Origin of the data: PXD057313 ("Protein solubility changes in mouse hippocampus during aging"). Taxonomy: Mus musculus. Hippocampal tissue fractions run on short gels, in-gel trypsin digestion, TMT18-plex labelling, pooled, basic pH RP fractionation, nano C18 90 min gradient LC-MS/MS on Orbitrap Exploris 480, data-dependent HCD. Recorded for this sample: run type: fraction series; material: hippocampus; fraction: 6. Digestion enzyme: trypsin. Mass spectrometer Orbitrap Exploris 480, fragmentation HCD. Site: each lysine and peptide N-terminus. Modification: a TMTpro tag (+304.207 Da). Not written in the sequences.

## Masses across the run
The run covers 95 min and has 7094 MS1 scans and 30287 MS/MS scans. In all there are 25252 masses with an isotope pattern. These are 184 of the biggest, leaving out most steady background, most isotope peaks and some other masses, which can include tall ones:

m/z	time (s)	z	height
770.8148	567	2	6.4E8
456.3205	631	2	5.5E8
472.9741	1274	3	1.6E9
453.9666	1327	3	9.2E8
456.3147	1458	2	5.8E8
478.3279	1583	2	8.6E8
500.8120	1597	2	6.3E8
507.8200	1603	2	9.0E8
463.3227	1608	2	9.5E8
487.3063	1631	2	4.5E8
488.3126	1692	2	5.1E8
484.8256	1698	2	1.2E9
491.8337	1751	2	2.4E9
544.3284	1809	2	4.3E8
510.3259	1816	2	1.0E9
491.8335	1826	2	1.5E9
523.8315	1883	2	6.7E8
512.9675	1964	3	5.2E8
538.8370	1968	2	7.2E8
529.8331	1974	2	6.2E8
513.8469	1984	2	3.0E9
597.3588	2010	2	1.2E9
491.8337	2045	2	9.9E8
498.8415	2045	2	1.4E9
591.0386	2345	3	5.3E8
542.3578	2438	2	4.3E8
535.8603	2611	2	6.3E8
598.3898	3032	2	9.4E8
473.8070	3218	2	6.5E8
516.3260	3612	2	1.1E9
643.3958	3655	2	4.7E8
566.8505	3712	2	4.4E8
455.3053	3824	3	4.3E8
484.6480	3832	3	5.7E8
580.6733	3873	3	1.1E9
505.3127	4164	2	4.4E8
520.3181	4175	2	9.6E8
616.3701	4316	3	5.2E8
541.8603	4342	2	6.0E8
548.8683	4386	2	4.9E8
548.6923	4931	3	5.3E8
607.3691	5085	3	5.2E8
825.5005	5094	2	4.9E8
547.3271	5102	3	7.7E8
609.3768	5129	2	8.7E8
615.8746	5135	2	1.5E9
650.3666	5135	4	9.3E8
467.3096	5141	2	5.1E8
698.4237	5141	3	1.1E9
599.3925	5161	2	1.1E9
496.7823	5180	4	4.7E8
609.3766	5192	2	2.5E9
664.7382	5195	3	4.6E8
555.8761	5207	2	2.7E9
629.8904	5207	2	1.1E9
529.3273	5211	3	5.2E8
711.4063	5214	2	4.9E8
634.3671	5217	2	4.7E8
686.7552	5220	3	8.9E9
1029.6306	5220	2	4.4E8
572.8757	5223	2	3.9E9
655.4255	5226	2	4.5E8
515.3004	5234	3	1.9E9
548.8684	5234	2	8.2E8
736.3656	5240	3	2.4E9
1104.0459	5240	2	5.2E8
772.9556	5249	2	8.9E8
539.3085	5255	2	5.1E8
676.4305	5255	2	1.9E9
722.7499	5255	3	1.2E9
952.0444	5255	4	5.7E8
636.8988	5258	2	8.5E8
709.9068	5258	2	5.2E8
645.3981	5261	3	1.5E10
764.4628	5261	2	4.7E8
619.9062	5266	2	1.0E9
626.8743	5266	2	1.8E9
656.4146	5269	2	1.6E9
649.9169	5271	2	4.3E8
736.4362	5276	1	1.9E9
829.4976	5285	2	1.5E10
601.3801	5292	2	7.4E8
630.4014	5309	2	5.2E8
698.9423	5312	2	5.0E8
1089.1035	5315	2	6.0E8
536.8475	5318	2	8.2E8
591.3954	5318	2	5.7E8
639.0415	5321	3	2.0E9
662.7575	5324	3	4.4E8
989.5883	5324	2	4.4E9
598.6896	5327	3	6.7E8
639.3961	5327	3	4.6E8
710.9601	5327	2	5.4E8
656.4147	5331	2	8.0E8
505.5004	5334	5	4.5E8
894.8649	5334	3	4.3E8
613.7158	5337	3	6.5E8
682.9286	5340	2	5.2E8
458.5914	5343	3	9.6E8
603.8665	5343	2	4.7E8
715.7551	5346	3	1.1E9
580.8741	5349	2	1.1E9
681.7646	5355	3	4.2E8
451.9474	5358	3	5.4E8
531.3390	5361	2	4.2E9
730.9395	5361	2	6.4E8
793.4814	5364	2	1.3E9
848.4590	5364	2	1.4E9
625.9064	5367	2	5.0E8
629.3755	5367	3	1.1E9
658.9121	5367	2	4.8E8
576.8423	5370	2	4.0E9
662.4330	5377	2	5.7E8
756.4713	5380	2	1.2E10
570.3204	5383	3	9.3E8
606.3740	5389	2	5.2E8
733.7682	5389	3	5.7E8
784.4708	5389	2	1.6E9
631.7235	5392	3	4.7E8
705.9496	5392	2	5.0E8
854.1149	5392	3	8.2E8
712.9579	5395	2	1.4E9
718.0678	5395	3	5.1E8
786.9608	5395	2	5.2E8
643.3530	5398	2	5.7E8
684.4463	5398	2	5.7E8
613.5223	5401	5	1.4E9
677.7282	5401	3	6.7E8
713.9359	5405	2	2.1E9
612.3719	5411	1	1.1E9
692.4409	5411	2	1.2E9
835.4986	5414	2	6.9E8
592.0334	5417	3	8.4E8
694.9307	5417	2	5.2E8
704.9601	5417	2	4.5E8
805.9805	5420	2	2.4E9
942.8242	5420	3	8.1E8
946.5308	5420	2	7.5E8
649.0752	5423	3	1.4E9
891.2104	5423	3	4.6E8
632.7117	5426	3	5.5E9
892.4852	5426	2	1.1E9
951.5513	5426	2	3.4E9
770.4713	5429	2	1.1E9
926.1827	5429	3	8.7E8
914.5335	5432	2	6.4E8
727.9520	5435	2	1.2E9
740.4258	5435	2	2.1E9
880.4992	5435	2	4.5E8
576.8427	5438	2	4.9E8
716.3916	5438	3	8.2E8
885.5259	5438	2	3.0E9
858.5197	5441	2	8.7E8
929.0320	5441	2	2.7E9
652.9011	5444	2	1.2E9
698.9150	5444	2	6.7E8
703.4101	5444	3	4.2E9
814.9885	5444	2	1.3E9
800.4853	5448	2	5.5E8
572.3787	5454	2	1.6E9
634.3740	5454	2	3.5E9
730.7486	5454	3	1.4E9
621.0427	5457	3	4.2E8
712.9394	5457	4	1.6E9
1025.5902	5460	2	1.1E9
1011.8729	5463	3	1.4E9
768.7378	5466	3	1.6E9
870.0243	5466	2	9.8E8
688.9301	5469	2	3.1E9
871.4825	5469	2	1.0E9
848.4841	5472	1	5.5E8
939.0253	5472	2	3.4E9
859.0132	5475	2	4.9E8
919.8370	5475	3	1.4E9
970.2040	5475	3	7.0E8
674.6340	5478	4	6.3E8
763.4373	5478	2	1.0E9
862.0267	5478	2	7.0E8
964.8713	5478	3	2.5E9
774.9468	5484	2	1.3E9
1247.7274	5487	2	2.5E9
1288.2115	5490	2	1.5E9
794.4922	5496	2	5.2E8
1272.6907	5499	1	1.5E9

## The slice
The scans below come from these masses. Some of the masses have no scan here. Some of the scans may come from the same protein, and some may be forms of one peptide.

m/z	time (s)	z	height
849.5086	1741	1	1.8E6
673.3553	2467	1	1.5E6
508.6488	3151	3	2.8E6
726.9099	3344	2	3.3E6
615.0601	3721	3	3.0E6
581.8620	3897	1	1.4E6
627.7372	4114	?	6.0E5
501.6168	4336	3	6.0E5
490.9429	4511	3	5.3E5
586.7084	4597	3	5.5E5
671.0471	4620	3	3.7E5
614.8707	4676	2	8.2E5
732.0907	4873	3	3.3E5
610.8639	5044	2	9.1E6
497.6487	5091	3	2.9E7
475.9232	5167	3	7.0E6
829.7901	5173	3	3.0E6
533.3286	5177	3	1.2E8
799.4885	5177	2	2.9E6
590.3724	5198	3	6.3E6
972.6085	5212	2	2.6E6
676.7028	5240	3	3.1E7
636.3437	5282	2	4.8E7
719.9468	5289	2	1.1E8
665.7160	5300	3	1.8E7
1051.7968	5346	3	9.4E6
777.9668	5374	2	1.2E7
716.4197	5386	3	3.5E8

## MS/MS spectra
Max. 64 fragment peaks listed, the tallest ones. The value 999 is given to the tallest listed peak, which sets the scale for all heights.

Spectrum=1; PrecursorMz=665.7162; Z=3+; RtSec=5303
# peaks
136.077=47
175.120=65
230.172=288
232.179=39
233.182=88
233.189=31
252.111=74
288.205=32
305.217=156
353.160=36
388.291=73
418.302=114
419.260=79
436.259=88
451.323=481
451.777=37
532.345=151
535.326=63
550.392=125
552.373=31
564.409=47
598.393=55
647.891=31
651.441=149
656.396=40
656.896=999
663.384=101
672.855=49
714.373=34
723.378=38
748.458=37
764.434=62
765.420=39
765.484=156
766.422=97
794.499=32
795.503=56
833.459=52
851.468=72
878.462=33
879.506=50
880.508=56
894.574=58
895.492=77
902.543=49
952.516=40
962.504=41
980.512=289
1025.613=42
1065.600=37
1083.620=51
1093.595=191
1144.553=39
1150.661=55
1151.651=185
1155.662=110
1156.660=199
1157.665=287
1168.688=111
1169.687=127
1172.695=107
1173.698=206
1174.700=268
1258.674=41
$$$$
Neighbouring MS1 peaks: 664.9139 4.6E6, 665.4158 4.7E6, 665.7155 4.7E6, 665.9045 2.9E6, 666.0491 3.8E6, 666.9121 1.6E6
Sequences that fit:
* NLMTSEIHNTVK [99%]
Protein: Centromere/kinetochore protein zw10 homolog (Zw10, O54692)
Interpreted peaks:
y1 451.323
b6 980.512
b7 1093.595
whole tag 305.217
y4 765.484
b2 532.345
y3 651.441
y2 550.392
b3 663.384
b1 419.260
b5 851.468
b4 764.434
b5-H2O 833.459
b9++ 672.855
y5 902.543
b6-H2O 962.504
a6 952.516
b10++ 723.378
y4-NH3 748.458
y5++ 451.777
a7 1065.600
internal HNT 353.160
b10-H2O++ 714.373

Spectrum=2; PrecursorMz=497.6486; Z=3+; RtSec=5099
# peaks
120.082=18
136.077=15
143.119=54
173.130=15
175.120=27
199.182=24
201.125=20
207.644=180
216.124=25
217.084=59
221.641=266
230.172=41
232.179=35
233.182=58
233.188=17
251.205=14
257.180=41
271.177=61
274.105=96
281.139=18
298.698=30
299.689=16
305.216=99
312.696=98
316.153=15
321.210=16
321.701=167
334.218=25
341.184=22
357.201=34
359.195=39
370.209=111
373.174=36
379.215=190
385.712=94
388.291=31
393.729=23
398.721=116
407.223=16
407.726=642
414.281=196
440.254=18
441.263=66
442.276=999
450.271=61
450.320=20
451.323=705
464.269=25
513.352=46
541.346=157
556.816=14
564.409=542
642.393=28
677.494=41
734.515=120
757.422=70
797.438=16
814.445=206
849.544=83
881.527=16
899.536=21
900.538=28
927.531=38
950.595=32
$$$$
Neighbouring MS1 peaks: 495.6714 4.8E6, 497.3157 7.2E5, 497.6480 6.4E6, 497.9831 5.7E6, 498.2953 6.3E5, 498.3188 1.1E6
Sequences that fit:
* HVTDGLLK [99%]
Protein: Sickle tail protein (Skt, A2AQ25)
Interpreted peaks:
b1 442.276
y1 451.323
b5++ 407.726
y2 564.409
b1++ 221.641
b5 814.445
a1 414.281
b4++ 379.215
b3++ 321.701
b2 541.346
y4 734.515
b5-H2O++ 398.721
b4-H2O++ 370.209
whole tag 305.216
b3-H2O++ 312.696
internal TDG 274.105
y5 849.544
b4 757.422
b2++ 271.177
internal TD 217.084
a2 513.352
y3 677.494
b6 927.531
internal VTDG 373.174
y6 950.595
b3 642.393
b6++ 464.269
a6 899.536
internal VT 201.125
internal VT-CO 173.130
internal VTD 316.153

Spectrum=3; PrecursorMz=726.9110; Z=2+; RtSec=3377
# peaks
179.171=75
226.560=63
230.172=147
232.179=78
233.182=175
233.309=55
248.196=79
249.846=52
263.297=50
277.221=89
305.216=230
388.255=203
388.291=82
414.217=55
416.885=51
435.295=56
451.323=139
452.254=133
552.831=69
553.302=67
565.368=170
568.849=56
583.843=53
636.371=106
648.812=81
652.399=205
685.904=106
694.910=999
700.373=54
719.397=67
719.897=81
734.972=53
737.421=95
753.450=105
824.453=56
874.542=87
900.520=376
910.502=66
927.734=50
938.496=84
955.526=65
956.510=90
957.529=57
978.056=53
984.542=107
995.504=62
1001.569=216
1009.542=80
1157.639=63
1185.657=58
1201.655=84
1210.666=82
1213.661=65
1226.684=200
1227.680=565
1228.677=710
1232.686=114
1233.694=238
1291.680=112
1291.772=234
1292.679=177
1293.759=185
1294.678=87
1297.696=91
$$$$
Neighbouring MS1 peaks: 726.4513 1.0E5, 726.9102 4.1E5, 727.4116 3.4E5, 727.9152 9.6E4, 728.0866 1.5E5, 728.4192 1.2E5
Sequences that fit:
* M(ox)TFTSNK [99%]
Protein: Isoform D of Cytosolic acyl coenzyme A thioester hydrolase (Acot7, Q91V12-4) (or a close relative)
Interpreted peaks:
precursor-CH4SO++ 694.910
y5 900.520
whole tag 305.216
y6 1001.569
y3 652.399
y2 565.368
y1 451.323
b1 452.254
y6-NH3 984.542
b3-CH4SO 636.371
y4 753.450
b4-CH4SO 737.421
b6-CH4SO 938.496
b2 553.302
b5-CH4SO 824.453
b3 700.373

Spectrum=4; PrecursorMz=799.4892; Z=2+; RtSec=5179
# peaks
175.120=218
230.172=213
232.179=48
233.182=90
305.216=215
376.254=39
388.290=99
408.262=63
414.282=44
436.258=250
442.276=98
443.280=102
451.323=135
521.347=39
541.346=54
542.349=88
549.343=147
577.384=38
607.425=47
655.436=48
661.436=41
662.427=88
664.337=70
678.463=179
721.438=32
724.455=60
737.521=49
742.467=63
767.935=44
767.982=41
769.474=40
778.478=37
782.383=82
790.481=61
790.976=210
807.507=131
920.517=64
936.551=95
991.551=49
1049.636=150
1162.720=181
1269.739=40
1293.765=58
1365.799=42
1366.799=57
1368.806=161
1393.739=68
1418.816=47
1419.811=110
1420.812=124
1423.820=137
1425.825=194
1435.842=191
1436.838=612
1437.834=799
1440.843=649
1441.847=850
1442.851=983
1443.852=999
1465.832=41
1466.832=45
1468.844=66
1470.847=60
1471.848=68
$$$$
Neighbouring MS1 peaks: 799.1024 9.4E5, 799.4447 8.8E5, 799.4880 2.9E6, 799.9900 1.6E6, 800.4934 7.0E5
Sequences that fit:
* MIIEEAKR [99%]
Protein: T-complex protein 1 subunit epsilon (Cct5, P80316)
Interpreted peaks:
b1 436.258
y1 175.120
whole tag 305.216
precursor-NH3++ 790.976
y7 1162.720
y3 678.463
y6 1049.636
b2 549.343
y4 807.507
y5 936.551
b3 662.427
b5 920.517
a1 408.262
precursor-H2O++ 790.481
b6 991.551
y2 607.425
y3-NH3 661.436
a2 521.347

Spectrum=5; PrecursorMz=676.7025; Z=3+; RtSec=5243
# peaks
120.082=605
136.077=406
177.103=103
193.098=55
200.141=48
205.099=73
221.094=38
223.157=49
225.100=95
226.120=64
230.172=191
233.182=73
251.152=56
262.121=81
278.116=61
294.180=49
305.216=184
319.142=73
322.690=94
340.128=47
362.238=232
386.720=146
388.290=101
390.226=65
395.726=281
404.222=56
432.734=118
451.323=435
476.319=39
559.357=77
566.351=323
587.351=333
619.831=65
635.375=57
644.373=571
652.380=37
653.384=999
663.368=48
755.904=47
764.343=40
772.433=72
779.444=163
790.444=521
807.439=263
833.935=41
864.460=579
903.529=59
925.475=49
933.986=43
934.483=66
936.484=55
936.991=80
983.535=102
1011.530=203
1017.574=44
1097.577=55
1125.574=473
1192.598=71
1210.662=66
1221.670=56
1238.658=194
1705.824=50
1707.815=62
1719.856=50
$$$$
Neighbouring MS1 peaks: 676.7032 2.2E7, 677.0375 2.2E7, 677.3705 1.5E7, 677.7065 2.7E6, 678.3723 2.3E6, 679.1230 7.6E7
Sequences that fit:
* GPQGYGFNLHSDK [99%]
Protein: Na(+)/H(+) exchange regulatory cofactor NHE-RF2 (Nherf2, Q9JHL1)
Interpreted peaks:
y3 653.384
imm(F) 120.082
b6 864.460
b4 644.373
y4 790.444
b8 1125.574
y1 451.323
imm(Y) 136.077
b3 587.351
y2 566.351
y4++ 395.726
b5 807.439
b1 362.238
b7 1011.530
b9 1238.658
whole tag 305.216
a5 779.444
y4-H2O++ 386.720
internal GF-CO 177.103
a7 983.535
internal HS 225.100
internal FN 262.121
a3 559.357
internal GF 205.099
internal GFN 319.142
y4-H2O 772.433
a9 1210.662
internal PQ 226.120
internal GYG 278.116
y5 903.529
y3-H2O 635.375
y8 1221.670
internal LH 251.152
a8 1097.577
internal GY-CO 193.098
internal LH-CO 223.157
internal HSD 340.128
y6 1017.574
y12++ 833.935
internal GY 221.094

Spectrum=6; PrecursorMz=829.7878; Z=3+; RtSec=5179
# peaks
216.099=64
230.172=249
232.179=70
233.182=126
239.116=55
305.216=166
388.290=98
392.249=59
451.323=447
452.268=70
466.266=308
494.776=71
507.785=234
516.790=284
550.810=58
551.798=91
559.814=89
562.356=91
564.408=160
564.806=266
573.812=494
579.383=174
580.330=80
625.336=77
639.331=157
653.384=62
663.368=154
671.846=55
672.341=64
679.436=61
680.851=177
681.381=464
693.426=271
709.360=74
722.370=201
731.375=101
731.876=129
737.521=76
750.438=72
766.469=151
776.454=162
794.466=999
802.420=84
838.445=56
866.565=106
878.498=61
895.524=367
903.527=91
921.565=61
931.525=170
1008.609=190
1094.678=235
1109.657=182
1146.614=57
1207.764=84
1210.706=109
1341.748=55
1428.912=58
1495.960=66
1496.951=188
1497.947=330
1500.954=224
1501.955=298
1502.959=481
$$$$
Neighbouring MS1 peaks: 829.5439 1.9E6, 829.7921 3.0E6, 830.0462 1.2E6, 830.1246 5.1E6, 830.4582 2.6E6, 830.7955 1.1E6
Sequences that fit:
* STSTLHTNMTTLTTNQK [99%]
Protein: NADH-ubiquinone oxidoreductase chain 5 (Mtnd5, P03921)
Interpreted peaks:
b5 794.466
b8++ 573.812
b4 681.381
y1 451.323
y5 895.524
b6++ 466.266
b7++ 516.790
y3 693.426
b8-H2O++ 564.806
b7-H2O++ 507.785
y6 1008.609
y7 1109.657
b10-H2O++ 680.851
y2 579.383
b6 931.525
whole tag 305.216
b5-H2O 776.454
b9++ 639.331
b4-H2O 663.368
a5 766.469
b11-H2O++ isotope 731.876
y8 1210.706
b11-H2O++ 731.375
y2-NH3 562.356
a6 903.527
b3 580.330
internal TN 216.099
a4 653.384
y5-NH3 878.498
b1 392.249
b8 1146.614
b13-H2O++ 838.445
y9 1341.748
internal HT 239.116

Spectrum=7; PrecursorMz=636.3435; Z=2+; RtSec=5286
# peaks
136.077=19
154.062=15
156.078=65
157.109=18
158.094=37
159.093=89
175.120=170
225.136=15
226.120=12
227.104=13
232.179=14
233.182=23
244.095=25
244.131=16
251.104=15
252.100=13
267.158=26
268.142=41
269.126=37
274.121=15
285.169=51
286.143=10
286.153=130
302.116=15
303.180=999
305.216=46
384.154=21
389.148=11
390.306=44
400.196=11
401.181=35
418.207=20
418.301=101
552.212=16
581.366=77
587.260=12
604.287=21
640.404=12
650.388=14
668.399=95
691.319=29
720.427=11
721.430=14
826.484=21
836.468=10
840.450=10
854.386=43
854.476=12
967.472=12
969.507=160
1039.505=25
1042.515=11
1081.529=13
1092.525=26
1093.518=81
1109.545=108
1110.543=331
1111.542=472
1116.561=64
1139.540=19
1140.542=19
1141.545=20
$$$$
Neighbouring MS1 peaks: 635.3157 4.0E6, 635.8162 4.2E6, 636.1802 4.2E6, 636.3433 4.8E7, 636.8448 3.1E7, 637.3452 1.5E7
Sequences that fit:
* LYSWDQR [99%]
Protein: Protein XRP2 (Rp2, Q9EPK2)
Interpreted peaks:
y2 303.180
y1 175.120
b5 969.507
y2-NH3 286.153
b1 418.301
b3 668.399
imm(W) 159.093
b2 581.366
y2-H2O 285.169
whole tag 305.216
a1 390.306
y6 854.386
y1-NH3 158.094
y3-NH3 401.181
y5 691.319
internal DQ 244.095
y4 604.287
a4 826.484
y3 418.207
imm(Y) 136.077
y1-H2O 157.109
internal YSWD 552.212
internal WD 302.116
internal YS 251.104
internal SW 274.121
b3-H2O 650.388
y4-NH3 587.260
b4 854.476
a3 640.404
internal SWD 389.148
y3-H2O 400.196
b4-H2O 836.468

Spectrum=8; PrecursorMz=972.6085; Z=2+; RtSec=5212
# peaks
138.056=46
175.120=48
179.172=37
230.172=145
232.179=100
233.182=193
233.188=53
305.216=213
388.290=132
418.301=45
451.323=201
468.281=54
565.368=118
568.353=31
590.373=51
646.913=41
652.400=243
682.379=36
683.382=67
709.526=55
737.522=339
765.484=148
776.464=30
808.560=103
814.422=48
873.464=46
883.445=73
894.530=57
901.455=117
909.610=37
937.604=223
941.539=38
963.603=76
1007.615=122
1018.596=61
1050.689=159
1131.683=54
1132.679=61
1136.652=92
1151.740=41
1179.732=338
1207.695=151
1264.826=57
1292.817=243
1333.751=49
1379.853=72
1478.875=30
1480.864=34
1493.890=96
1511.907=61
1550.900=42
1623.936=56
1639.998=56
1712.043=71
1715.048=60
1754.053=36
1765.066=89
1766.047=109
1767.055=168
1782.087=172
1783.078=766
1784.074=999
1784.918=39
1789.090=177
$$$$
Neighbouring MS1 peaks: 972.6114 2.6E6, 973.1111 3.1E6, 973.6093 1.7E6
Sequences that fit:
* KAELEISNK [99%]
Protein: Sickle tail protein (Skt, A2AQ25)
Interpreted peaks:
b1 737.522
b5 1179.732
b6 1292.817
y3 652.400
b3 937.604
whole tag 305.216
y1 451.323
b4 1050.689
y8 1207.695
y4 765.484
y6 1007.615
y2 565.368
b2 808.560
b8 1493.890
y7 1136.652
precursor-H2O++ 963.603
b7 1379.853
a6 1264.826
y5 894.530
a1 709.526
b5++ 590.373
b6++ 646.913
a5 1151.740
a3 909.610

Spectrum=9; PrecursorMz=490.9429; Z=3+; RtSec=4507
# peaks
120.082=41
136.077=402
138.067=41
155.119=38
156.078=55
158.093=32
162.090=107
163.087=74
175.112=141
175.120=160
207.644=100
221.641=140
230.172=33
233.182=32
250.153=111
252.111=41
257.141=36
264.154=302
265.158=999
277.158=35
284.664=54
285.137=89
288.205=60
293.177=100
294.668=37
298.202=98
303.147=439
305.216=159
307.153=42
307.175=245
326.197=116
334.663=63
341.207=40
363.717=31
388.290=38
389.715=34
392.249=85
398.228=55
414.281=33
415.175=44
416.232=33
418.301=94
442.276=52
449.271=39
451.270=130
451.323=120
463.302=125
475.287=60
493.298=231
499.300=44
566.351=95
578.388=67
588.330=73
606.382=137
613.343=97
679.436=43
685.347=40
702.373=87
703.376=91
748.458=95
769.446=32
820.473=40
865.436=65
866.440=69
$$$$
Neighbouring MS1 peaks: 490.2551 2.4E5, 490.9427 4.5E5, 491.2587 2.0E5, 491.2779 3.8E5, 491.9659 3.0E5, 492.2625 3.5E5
Sequences that fit:
* STLYNHYLR [99%]
Protein: Transcription factor RFX3 (Rfx3, P48381)
Interpreted peaks:
imm(Y) 136.077
b2 493.298
y1 175.120
whole tag 305.216
b3 606.382
y3 451.270
y5 702.373
b1 392.249
y4 588.330
y6 isotope 866.440
a3 578.388
y6 865.436
y2 288.205
b2-H2O 475.287
internal YNH 415.175
y5-NH3 685.347
y4++ 294.668
y1-NH3 158.093
b4 769.446

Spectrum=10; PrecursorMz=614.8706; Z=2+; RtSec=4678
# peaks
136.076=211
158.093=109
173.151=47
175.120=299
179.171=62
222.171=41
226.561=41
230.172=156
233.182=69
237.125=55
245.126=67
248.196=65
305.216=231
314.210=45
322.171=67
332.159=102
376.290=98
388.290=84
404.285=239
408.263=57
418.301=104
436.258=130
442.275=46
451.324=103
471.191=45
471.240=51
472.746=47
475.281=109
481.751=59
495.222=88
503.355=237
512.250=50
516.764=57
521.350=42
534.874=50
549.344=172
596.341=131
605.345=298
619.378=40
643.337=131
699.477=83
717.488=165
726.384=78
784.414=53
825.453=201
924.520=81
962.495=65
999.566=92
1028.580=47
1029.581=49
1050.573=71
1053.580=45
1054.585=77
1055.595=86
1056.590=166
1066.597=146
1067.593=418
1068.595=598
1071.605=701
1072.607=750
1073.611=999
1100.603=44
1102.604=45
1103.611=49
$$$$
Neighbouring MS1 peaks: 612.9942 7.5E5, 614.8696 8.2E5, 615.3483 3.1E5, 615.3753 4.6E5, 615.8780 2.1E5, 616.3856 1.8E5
Sequences that fit:
* VVITYSSR [98%]
Protein: CXADR-like membrane protein (Clmp, Q8R373)
Interpreted peaks:
y1 175.120
b1 404.285
b2 503.355
whole tag 305.216
imm(Y) 136.076
y7 825.453
b4 717.488
y1-NH3 158.093
y3-NH3 332.159
a1 376.290
y4-NH3 495.222
b4-H2O 699.477
y6 726.384
y2-NH3 245.126
y4 512.250
internal VIT 314.210

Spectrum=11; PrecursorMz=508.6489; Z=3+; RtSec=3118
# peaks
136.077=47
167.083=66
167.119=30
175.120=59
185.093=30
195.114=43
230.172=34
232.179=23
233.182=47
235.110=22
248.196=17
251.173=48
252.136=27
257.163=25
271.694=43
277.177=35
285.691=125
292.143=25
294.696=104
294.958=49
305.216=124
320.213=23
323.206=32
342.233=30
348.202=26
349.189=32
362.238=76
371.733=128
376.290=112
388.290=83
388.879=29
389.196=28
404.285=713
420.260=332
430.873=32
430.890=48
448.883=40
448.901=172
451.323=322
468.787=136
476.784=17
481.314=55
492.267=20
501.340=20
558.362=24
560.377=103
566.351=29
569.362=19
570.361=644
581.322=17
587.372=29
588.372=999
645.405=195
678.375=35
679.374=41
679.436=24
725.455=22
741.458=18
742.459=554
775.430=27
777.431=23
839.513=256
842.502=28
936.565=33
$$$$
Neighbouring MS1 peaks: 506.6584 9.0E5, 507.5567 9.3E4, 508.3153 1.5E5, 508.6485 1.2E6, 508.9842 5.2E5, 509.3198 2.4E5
Sequences that fit:
* VPSPPPGHK [99%]
Protein: DNA topoisomerase 1 (Top1, Q04750)
Interpreted peaks:
b3 588.372
b1 404.285
b3-H2O 570.361
y4 742.459
y5++ 420.260
y1 451.323
y5 839.513
y3 645.405
y6++ 468.787
y4++ 371.733
whole tag 305.216
a1 376.290
y2++ 294.696
a3 560.377
internal PS-H2O 167.083
internal PP 195.114
internal PPPG 349.189
y3++ 323.206
internal PS 185.093
internal PP-CO 167.119
internal PPGH 389.196
internal PPG 252.136
internal PGH 292.143
b2 501.340

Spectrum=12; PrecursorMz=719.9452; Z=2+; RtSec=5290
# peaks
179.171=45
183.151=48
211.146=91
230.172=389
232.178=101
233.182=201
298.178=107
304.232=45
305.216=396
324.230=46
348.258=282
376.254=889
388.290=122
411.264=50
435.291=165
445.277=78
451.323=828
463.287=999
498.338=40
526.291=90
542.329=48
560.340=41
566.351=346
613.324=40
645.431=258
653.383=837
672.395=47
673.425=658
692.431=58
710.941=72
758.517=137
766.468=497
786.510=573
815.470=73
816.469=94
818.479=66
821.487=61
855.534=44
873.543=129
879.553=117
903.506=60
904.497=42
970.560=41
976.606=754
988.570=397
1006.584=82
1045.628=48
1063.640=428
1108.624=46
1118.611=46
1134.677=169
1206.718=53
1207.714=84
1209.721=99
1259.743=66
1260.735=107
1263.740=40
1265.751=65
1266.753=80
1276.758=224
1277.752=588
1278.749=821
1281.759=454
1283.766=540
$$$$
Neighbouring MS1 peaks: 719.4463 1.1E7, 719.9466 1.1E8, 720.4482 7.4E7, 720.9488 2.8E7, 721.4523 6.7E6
Sequences that fit:
* ASPLLSDK [99%]
Protein: Dedicator of cytokinesis protein 4 (Dock4, P59764)
Interpreted peaks:
b2 463.287
b1 376.254
y3 653.383
y1 451.323
y6 976.606
b4 673.425
b5 786.510
y4 766.468
y7 1063.640
b7 988.570
whole tag 305.216
y2 566.351
a1 348.258
a4 645.431
a2 435.291
a5 758.517
b6 873.543
y5 879.553
internal SPL 298.178
internal PL 211.146
internal PLLSD 526.291
b2-H2O 445.277
precursor-H2O++ 710.941
internal SPLL 411.264
internal PL-CO 183.151
y7-H2O 1045.628
b3-H2O 542.329
internal PLL 324.230
b6-H2O 855.534
b3 560.340
b7-H2O 970.560

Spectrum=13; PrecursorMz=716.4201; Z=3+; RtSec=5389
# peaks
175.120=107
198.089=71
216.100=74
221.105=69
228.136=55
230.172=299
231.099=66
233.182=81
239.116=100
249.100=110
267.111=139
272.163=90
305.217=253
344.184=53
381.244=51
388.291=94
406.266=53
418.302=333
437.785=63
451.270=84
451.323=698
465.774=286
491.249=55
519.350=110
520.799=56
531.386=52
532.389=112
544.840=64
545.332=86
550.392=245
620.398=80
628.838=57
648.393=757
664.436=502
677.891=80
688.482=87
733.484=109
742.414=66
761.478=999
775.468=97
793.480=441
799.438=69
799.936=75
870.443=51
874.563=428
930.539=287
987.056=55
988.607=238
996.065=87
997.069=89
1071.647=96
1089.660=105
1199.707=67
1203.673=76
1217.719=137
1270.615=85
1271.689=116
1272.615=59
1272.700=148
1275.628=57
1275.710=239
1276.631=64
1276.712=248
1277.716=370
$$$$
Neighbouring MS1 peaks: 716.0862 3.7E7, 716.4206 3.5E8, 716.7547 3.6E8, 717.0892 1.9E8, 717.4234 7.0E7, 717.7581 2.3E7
Sequences that fit:
* LTEIINTQHENVK [99%]
Protein: Glycerol-3-phosphate dehydrogenase [NAD(+)], cytoplasmic (Gpd1, P13707)
Interpreted peaks:
b4 761.478
b3 648.393
y1 451.323
y3 664.436
y4 793.480
b5 874.563
b1 418.302
y5 930.539
y5++ 465.774
whole tag 305.217
y2 550.392
b6 988.607
internal HE 267.111
b8 1217.719
b2 519.350
internal HE-H2O 249.100
a4 733.484
b7 1089.660
internal HE-CO 239.116
y4-H2O 775.468
b7-H2O 1071.647
b9++ 677.891
a3 620.398
b11++ isotope 799.936
internal NT 216.100
internal NT-H2O 198.089
b11++ 799.438
b8-H2O 1199.707
internal TE 231.099
b10++ 742.414
y8-NH3++ 628.838
y6-H2O++ 520.799
internal IN 228.136
internal TEI 344.184

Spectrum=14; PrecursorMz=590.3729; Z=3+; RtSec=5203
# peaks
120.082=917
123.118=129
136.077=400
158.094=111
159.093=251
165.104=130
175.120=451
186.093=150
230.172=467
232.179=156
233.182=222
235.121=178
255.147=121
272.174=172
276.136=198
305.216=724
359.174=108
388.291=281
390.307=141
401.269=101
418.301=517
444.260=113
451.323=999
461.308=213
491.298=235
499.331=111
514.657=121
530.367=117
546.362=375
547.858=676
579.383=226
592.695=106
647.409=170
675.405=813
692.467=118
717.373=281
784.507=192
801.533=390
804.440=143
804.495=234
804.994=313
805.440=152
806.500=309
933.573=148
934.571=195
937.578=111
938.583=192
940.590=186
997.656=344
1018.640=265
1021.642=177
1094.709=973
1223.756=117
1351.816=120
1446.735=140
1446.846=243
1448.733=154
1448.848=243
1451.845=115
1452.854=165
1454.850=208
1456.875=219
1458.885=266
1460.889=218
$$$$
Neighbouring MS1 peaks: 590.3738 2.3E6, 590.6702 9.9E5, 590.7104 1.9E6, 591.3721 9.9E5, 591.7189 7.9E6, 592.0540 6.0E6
Sequences that fit:
* LQEPPVPKPR [99%]
Protein: MICAL-like protein 1 (Micall1, Q8BGT6)
Interpreted peaks:
y7 1094.709
b3 675.405
whole tag 305.216
y7++ 547.858
b1 418.301
y1 175.120
y4 801.533
b2 546.362
y6 997.656
y4-NH3 784.507
y2 272.174
a3 647.409
a1 390.307
y2-NH3 255.147
y9 1351.816
y8 1223.756
y1-NH3 158.094
y6++ 499.331
y4++ 401.269

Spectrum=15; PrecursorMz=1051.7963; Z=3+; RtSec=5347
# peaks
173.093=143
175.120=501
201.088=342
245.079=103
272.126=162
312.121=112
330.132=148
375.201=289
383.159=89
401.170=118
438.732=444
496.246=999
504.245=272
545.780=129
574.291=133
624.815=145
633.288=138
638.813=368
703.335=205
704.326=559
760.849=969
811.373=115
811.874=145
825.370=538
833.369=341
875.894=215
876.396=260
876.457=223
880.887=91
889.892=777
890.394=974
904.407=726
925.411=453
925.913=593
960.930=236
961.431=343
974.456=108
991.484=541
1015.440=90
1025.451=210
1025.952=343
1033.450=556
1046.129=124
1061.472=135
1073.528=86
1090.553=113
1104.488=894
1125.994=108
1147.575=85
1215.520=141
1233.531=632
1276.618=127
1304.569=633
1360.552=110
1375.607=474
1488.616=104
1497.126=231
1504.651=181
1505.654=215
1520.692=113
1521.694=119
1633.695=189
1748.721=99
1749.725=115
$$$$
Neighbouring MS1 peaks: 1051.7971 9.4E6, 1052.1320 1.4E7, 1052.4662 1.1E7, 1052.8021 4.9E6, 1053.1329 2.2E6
Sequences that fit:
* RGGGEDDVGEEDEEAAEAEAEAEEAER [99%]
Protein: Neurosecretory protein VGF (Vgf, Q0VGU4)
Interpreted peaks:
b7++ 496.246
b14++ isotope 890.394
b12++ 760.849
y10 1104.488
b14++ 889.892
y8 904.407
y12 1304.569
y11 1233.531
b15++ isotope 925.913
y6 704.326
y9 1033.450
b7 991.484
b13++ 825.370
y1 175.120
y13 1375.607
b15++ 925.411
b6++ 438.732
b10++ 638.813
b16++ isotope 961.431
b17++ isotope 1025.952
internal EA 201.088
y7 833.369
y3 375.201
y4 504.245
b16++ 960.930
b6 876.457
y14 isotope 1505.654
b17++ 1025.451
b11++ 703.335
y15 1633.695
y14 1504.651
internal DVG 272.126
internal DDV 330.132
internal EA-CO 173.093
y11-H2O 1215.520
y5 633.288
b9++ 574.291
b8++ 545.780
b10 1276.618
precursor-NH3+++ 1046.129
b12 isotope 1521.694
internal DVGE 401.170
y16 isotope 1749.725
b8 1090.553
b12 1520.692
b7-NH3 974.456
internal ED 245.079
y16 1748.721
b14-H2O++ 880.887
y9-H2O 1015.440
b8-NH3 1073.528
b9 1147.575

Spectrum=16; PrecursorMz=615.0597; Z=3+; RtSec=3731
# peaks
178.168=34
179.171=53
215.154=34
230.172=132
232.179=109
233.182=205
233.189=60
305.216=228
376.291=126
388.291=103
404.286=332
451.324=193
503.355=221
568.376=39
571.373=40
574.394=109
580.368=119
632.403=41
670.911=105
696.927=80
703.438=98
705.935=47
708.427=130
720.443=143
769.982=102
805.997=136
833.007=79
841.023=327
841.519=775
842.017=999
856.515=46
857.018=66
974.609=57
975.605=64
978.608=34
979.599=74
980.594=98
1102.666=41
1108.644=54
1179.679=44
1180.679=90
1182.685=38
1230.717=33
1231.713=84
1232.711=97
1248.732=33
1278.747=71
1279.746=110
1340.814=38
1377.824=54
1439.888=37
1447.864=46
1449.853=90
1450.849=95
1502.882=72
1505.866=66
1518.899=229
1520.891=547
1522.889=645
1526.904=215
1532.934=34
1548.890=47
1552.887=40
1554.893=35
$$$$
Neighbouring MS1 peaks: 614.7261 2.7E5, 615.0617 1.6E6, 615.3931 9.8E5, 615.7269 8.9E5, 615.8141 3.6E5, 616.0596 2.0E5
Sequences that fit:
* VVAEKQEK [99%]
Protein: Putative RNA-binding protein Luc7-like 2 (Luc7l2, Q7TNC4)
Interpreted peaks:
b1 404.286
whole tag 305.216
b2 503.355
y1 451.324
y7++ 720.443
y3 708.427
a1 376.291
y2 580.368
b3 574.394
y6++ 670.911
b4 703.438
b7++ 696.927
b6++ 632.403
b5++ 568.376
y6 1340.814
y7 1439.888

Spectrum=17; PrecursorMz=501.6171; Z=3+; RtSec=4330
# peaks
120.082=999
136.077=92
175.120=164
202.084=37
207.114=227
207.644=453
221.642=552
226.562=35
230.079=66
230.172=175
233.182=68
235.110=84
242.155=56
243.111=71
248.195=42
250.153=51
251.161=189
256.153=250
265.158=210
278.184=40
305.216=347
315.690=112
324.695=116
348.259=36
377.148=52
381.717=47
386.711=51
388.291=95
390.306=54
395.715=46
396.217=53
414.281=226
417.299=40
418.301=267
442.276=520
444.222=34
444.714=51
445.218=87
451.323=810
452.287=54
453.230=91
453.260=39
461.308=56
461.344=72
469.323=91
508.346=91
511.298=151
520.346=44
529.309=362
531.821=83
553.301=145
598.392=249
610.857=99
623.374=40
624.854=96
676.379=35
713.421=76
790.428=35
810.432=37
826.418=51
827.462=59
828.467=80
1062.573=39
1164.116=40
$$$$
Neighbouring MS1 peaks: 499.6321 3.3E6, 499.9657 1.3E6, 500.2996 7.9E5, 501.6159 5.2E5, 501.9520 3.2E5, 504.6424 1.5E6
Sequences that fit:
* HSFNDFK [99%]
Protein: Adenylate cyclase type 2 (Adcy2, Q80TL1)
Interpreted peaks:
imm(F) 120.082
y1 451.323
b1++ 221.642
b1 442.276
b2 529.309
whole tag 305.216
b2-H2O++ 256.153
y2 598.392
internal SF-CO 207.114
a1 414.281
b2++ 265.158
b2-H2O 511.298
b5++ 453.230
internal SF 235.110
y3 713.421
internal ND 230.079
y4 827.462
internal FND 377.148
b4-H2O++ 386.711
b5-NH3++ 444.714
b4++ 395.715
y4-NH3 810.432
internal ND-CO 202.084
b3 676.379
b4 790.428
b5-H2O++ 444.222

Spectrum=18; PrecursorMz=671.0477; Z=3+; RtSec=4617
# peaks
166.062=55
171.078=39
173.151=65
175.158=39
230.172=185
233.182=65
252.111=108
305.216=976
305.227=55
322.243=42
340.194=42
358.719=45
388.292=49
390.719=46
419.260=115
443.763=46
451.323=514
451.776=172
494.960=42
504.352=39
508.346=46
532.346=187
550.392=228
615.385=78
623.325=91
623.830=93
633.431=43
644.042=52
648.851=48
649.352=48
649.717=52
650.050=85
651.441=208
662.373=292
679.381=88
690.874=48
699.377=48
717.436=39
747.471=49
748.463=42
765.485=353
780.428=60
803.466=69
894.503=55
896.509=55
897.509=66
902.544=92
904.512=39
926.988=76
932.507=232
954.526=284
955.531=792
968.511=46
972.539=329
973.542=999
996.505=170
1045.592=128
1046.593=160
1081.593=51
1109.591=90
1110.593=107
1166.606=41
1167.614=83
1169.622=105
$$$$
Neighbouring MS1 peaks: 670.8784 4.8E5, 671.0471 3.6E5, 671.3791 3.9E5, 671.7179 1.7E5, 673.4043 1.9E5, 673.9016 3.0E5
Compared with scan 1, this peptide measures about 15.99 Da heavier. Recurring here: scan 1's b1, b2, y1, y2, y3, y4, y5 and y5++. Shifted by that mass: scan 1's b3 to 679.381, b4 to 780.428, b6 to 996.505, b7 to 1109.591.
Sequences that fit:
* NLM(ox)TSEIHNTVK [99%]
Protein: Centromere/kinetochore protein zw10 homolog (Zw10, O54692)
Interpreted peaks:
whole tag 305.216
y1 451.323
y4 765.485
b6-CH4SO 932.507
y2 550.392
y3 651.441
b2 532.346
y5++ 451.776
b6 996.505
b7-CH4SO isotope 1046.593
b7-CH4SO 1045.592
b1 419.260
b7 isotope 1110.593
b8++ 623.830
y5 902.544
b7 1109.591
b3 679.381
precursor-CH4SO+++ isotope 650.050
b3-CH4SO 615.385
b5-CH4SO 803.466
b4 780.428
precursor-CH4SO+++ 649.717
a7 1081.593
y4-H2O 747.471
a6 968.511
y3-H2O 633.431
y4-NH3 748.463
a2 504.352

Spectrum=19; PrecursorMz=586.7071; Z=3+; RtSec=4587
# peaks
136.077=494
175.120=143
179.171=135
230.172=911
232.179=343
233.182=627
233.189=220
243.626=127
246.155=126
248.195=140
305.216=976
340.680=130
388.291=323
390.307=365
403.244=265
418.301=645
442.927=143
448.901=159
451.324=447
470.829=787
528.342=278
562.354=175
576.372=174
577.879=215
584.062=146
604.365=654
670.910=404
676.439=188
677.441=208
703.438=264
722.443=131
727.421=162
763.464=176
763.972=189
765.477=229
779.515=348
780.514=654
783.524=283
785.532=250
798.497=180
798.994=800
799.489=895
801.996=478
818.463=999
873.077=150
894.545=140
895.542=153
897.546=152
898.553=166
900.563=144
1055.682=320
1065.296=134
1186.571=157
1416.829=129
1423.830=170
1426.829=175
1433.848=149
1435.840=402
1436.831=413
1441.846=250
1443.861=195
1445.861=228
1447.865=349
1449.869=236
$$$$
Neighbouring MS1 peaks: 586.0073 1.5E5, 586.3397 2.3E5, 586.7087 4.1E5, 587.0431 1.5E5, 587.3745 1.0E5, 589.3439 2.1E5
Sequences that fit:
* IGEVDGKK [95%]
Protein: Dedicator of cytokinesis protein 4 (Dock4, P59764)
Interpreted peaks:
b5 818.463
whole tag 305.216
y3++ 470.829
b3 604.365
b1 418.301
y1 451.324
y7++ 670.910
a1 390.307
y4 1055.682
y4++ 528.342
b4 703.438
y5++ 577.879
a3 576.372

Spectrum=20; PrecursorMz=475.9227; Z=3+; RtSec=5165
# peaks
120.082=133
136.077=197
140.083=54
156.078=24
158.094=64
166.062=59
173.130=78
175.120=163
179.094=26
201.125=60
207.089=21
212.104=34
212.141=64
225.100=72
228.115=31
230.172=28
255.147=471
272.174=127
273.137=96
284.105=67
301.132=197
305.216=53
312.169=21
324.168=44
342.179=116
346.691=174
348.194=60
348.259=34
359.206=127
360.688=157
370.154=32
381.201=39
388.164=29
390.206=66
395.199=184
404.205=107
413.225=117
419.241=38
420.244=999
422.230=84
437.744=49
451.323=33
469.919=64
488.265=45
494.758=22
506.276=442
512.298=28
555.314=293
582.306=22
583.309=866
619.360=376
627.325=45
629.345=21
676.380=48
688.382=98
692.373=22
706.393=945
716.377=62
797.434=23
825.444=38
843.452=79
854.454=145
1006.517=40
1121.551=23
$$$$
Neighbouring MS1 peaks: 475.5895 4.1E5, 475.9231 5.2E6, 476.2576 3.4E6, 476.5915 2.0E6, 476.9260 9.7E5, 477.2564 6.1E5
Sequences that fit:
* DYHSLFSPR [99%]
Protein: Paxillin (Pxn, Q8VI36)
Interpreted peaks:
b1 420.244
y6 706.393
b2 583.309
y2-NH3 255.147
y4 506.276
y5 619.360
a2 555.314
imm(Y) 136.077
internal YH 301.132
b4-H2O++ 395.199
y1 175.120
b3++ 360.688
imm(F) 120.082
y2 272.174
y3 359.206
y7-H2O++ 413.225
y3-NH3 342.179
b4++ 404.205
y6-H2O 688.382
internal YH-CO 273.137
y7++ 422.230
y7 843.452
internal SL-CO 173.130
internal HS 225.100
precursor-H2O+++ 469.919
y1-NH3 158.094
internal SLF 348.194
internal SL 201.125
whole tag 305.216
y4-H2O 488.265
y8 1006.517
y7-H2O 825.444
internal YHS-H2O 370.154
internal YHS 388.164
y8-H2O++ 494.758
a3 692.373
internal HS-H2O 207.089

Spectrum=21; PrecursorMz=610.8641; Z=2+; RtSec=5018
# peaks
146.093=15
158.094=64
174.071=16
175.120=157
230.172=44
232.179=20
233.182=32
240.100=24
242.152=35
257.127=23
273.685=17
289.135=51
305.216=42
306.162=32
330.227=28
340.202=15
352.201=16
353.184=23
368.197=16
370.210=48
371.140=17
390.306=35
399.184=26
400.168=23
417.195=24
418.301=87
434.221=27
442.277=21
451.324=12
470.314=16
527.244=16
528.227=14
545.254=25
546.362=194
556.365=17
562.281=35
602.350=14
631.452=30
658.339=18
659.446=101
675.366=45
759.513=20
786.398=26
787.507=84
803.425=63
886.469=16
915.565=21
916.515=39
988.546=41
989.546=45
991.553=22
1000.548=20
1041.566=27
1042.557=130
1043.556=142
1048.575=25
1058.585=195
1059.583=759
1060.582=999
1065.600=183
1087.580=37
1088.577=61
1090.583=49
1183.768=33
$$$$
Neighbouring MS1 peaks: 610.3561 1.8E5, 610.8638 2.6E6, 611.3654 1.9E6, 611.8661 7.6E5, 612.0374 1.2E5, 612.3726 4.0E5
Sequences that fit:
* LQLQQMR [99%]
Protein: Sickle tail protein (Skt, A2AQ25)
Interpreted peaks:
b2 546.362
y1 175.120
b3 659.446
b1 418.301
b4 787.507
y1-NH3 158.094
y6 803.425
y2-NH3 289.135
internal QLQ 370.210
y5 675.366
whole tag 305.216
a1 390.306
y4 562.281
y2 306.162
a3 631.452
y3 434.221
y6-NH3 786.398
y4-NH3 545.254
y3-NH3 417.195
b5 915.565
a4 759.513
y5-NH3 658.339
precursor-NH3++ 602.350

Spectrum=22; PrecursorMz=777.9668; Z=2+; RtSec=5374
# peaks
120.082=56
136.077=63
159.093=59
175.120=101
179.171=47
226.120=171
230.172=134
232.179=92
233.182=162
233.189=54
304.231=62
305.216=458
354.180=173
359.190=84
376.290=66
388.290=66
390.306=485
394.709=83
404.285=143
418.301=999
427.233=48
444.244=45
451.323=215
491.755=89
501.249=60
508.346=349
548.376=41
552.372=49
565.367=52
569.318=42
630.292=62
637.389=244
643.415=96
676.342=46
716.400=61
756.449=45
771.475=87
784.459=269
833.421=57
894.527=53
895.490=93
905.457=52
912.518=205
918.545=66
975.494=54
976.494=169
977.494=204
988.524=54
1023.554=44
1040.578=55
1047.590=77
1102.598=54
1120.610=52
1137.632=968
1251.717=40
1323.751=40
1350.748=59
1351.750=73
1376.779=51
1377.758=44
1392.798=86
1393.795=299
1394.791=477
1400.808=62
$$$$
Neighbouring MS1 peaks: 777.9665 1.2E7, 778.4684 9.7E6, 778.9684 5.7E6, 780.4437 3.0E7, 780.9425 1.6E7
Sequences that fit:
* LPQQFEGK [99%]
Protein: Laminin subunit alpha-2 (Lama2, Q60675)
Interpreted peaks:
b1 418.301
y7 1137.632
a1 390.306
whole tag 305.216
y2 508.346
y4 784.459
y3 637.389
y1 451.323
y5 912.518
internal PQQ 354.180
internal PQ 226.120
b3 643.415
y5-NH3 895.490
b4 771.475
b6 1047.590
b5 918.545
internal PQQFE 630.292
internal PQQF 501.249
imm(F) 120.082
y6 1040.578
y7-NH3 1120.610
y6-NH3 1023.554
y7++ 569.318

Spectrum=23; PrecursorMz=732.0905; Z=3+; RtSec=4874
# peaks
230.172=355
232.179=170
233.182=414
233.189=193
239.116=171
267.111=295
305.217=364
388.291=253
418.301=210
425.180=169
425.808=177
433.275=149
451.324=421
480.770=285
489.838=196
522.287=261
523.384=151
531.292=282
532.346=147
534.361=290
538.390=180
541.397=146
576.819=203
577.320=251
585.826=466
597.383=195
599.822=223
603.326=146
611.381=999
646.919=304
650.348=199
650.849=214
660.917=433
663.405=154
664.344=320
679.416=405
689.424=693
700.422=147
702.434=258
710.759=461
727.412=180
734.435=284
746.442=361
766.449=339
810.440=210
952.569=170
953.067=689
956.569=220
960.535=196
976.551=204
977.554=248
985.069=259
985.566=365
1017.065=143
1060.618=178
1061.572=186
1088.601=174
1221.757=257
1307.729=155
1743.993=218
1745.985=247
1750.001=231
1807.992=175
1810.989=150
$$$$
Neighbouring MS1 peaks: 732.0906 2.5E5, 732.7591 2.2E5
Sequences that fit:
* KLQQDVM(ox)EM(ox)K [99%]
Protein: Kinesin-like protein KIF21A (Kif21a, Q9QXL2)
Interpreted peaks:
b5++ 611.381
precursor-CH4SO+++ 710.759
b6++ 660.917
y1 451.324
whole tag 305.217
y2-CH4SO 534.361
b7++ 734.435
b5 1221.757
y4-CH4SO 810.440
b3++ 489.838
y3 727.412
b2++ 425.808
y3-CH4SO 663.405

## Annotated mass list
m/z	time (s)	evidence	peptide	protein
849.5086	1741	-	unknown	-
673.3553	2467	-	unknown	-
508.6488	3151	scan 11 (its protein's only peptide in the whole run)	VPSPPPGHK	Top1 (rests on one peptide)
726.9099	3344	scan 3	M(ox)TFTSNK	Acot7 (or a close relative)
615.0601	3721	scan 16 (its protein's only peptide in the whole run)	VVAEKQEK	Luc7l2 (rests on one peptide)
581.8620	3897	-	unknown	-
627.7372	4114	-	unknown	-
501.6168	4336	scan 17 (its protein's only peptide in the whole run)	HSFNDFK	Adcy2 (rests on one peptide)
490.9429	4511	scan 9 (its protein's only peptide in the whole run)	STLYNHYLR	Rfx3 (rests on one peptide)
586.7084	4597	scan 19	IGEVDGKK	Dock4
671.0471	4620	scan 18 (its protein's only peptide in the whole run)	NLM(ox)TSEIHNTVK	Zw10 (rests on one peptide)
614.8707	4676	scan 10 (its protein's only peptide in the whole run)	VVITYSSR	Clmp (rests on one peptide)
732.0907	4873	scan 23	KLQQDVM(ox)EM(ox)K	Kif21a
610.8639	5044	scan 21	LQLQQMR	Skt
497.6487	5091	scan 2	HVTDGLLK	Skt
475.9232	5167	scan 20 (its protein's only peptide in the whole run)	DYHSLFSPR	Pxn (rests on one peptide)
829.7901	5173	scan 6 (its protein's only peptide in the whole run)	STSTLHTNMTTLTTNQK	Mtnd5 (rests on one peptide)
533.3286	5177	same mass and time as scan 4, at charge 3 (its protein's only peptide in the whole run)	MIIEEAKR	Cct5 (rests on one peptide)
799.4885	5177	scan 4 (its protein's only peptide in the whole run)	MIIEEAKR	Cct5 (rests on one peptide)
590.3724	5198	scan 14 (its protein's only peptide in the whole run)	LQEPPVPKPR	Micall1 (rests on one peptide)
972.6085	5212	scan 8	KAELEISNK	Skt
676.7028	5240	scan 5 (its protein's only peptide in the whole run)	GPQGYGFNLHSDK	Nherf2 (rests on one peptide)
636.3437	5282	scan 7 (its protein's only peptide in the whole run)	LYSWDQR	Rp2 (rests on one peptide)
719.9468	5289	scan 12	ASPLLSDK	Dock4
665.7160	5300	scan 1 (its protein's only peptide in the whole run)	NLMTSEIHNTVK	Zw10 (rests on one peptide)
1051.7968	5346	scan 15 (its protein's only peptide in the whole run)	RGGGEDDVGEEDEEAAEAEAEAEEAER	Vgf (rests on one peptide)
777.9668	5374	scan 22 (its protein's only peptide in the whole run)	LPQQFEGK	Lama2 (rests on one peptide)
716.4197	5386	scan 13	LTEIINTQHENVK	Gpd1

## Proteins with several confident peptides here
- Scans 2, 8 and 21: 3 peptides of Sickle tail protein (Skt, A2AQ25). These scans cover residues 658-664, 680-688 and 820-827 of its 1946 residues.
- Scans 12 and 19: 2 peptides of Dedicator of cytokinesis protein 4 (Dock4, P59764). These scans cover residues 1180-1187 and 1708-1715 of its 1978 residues.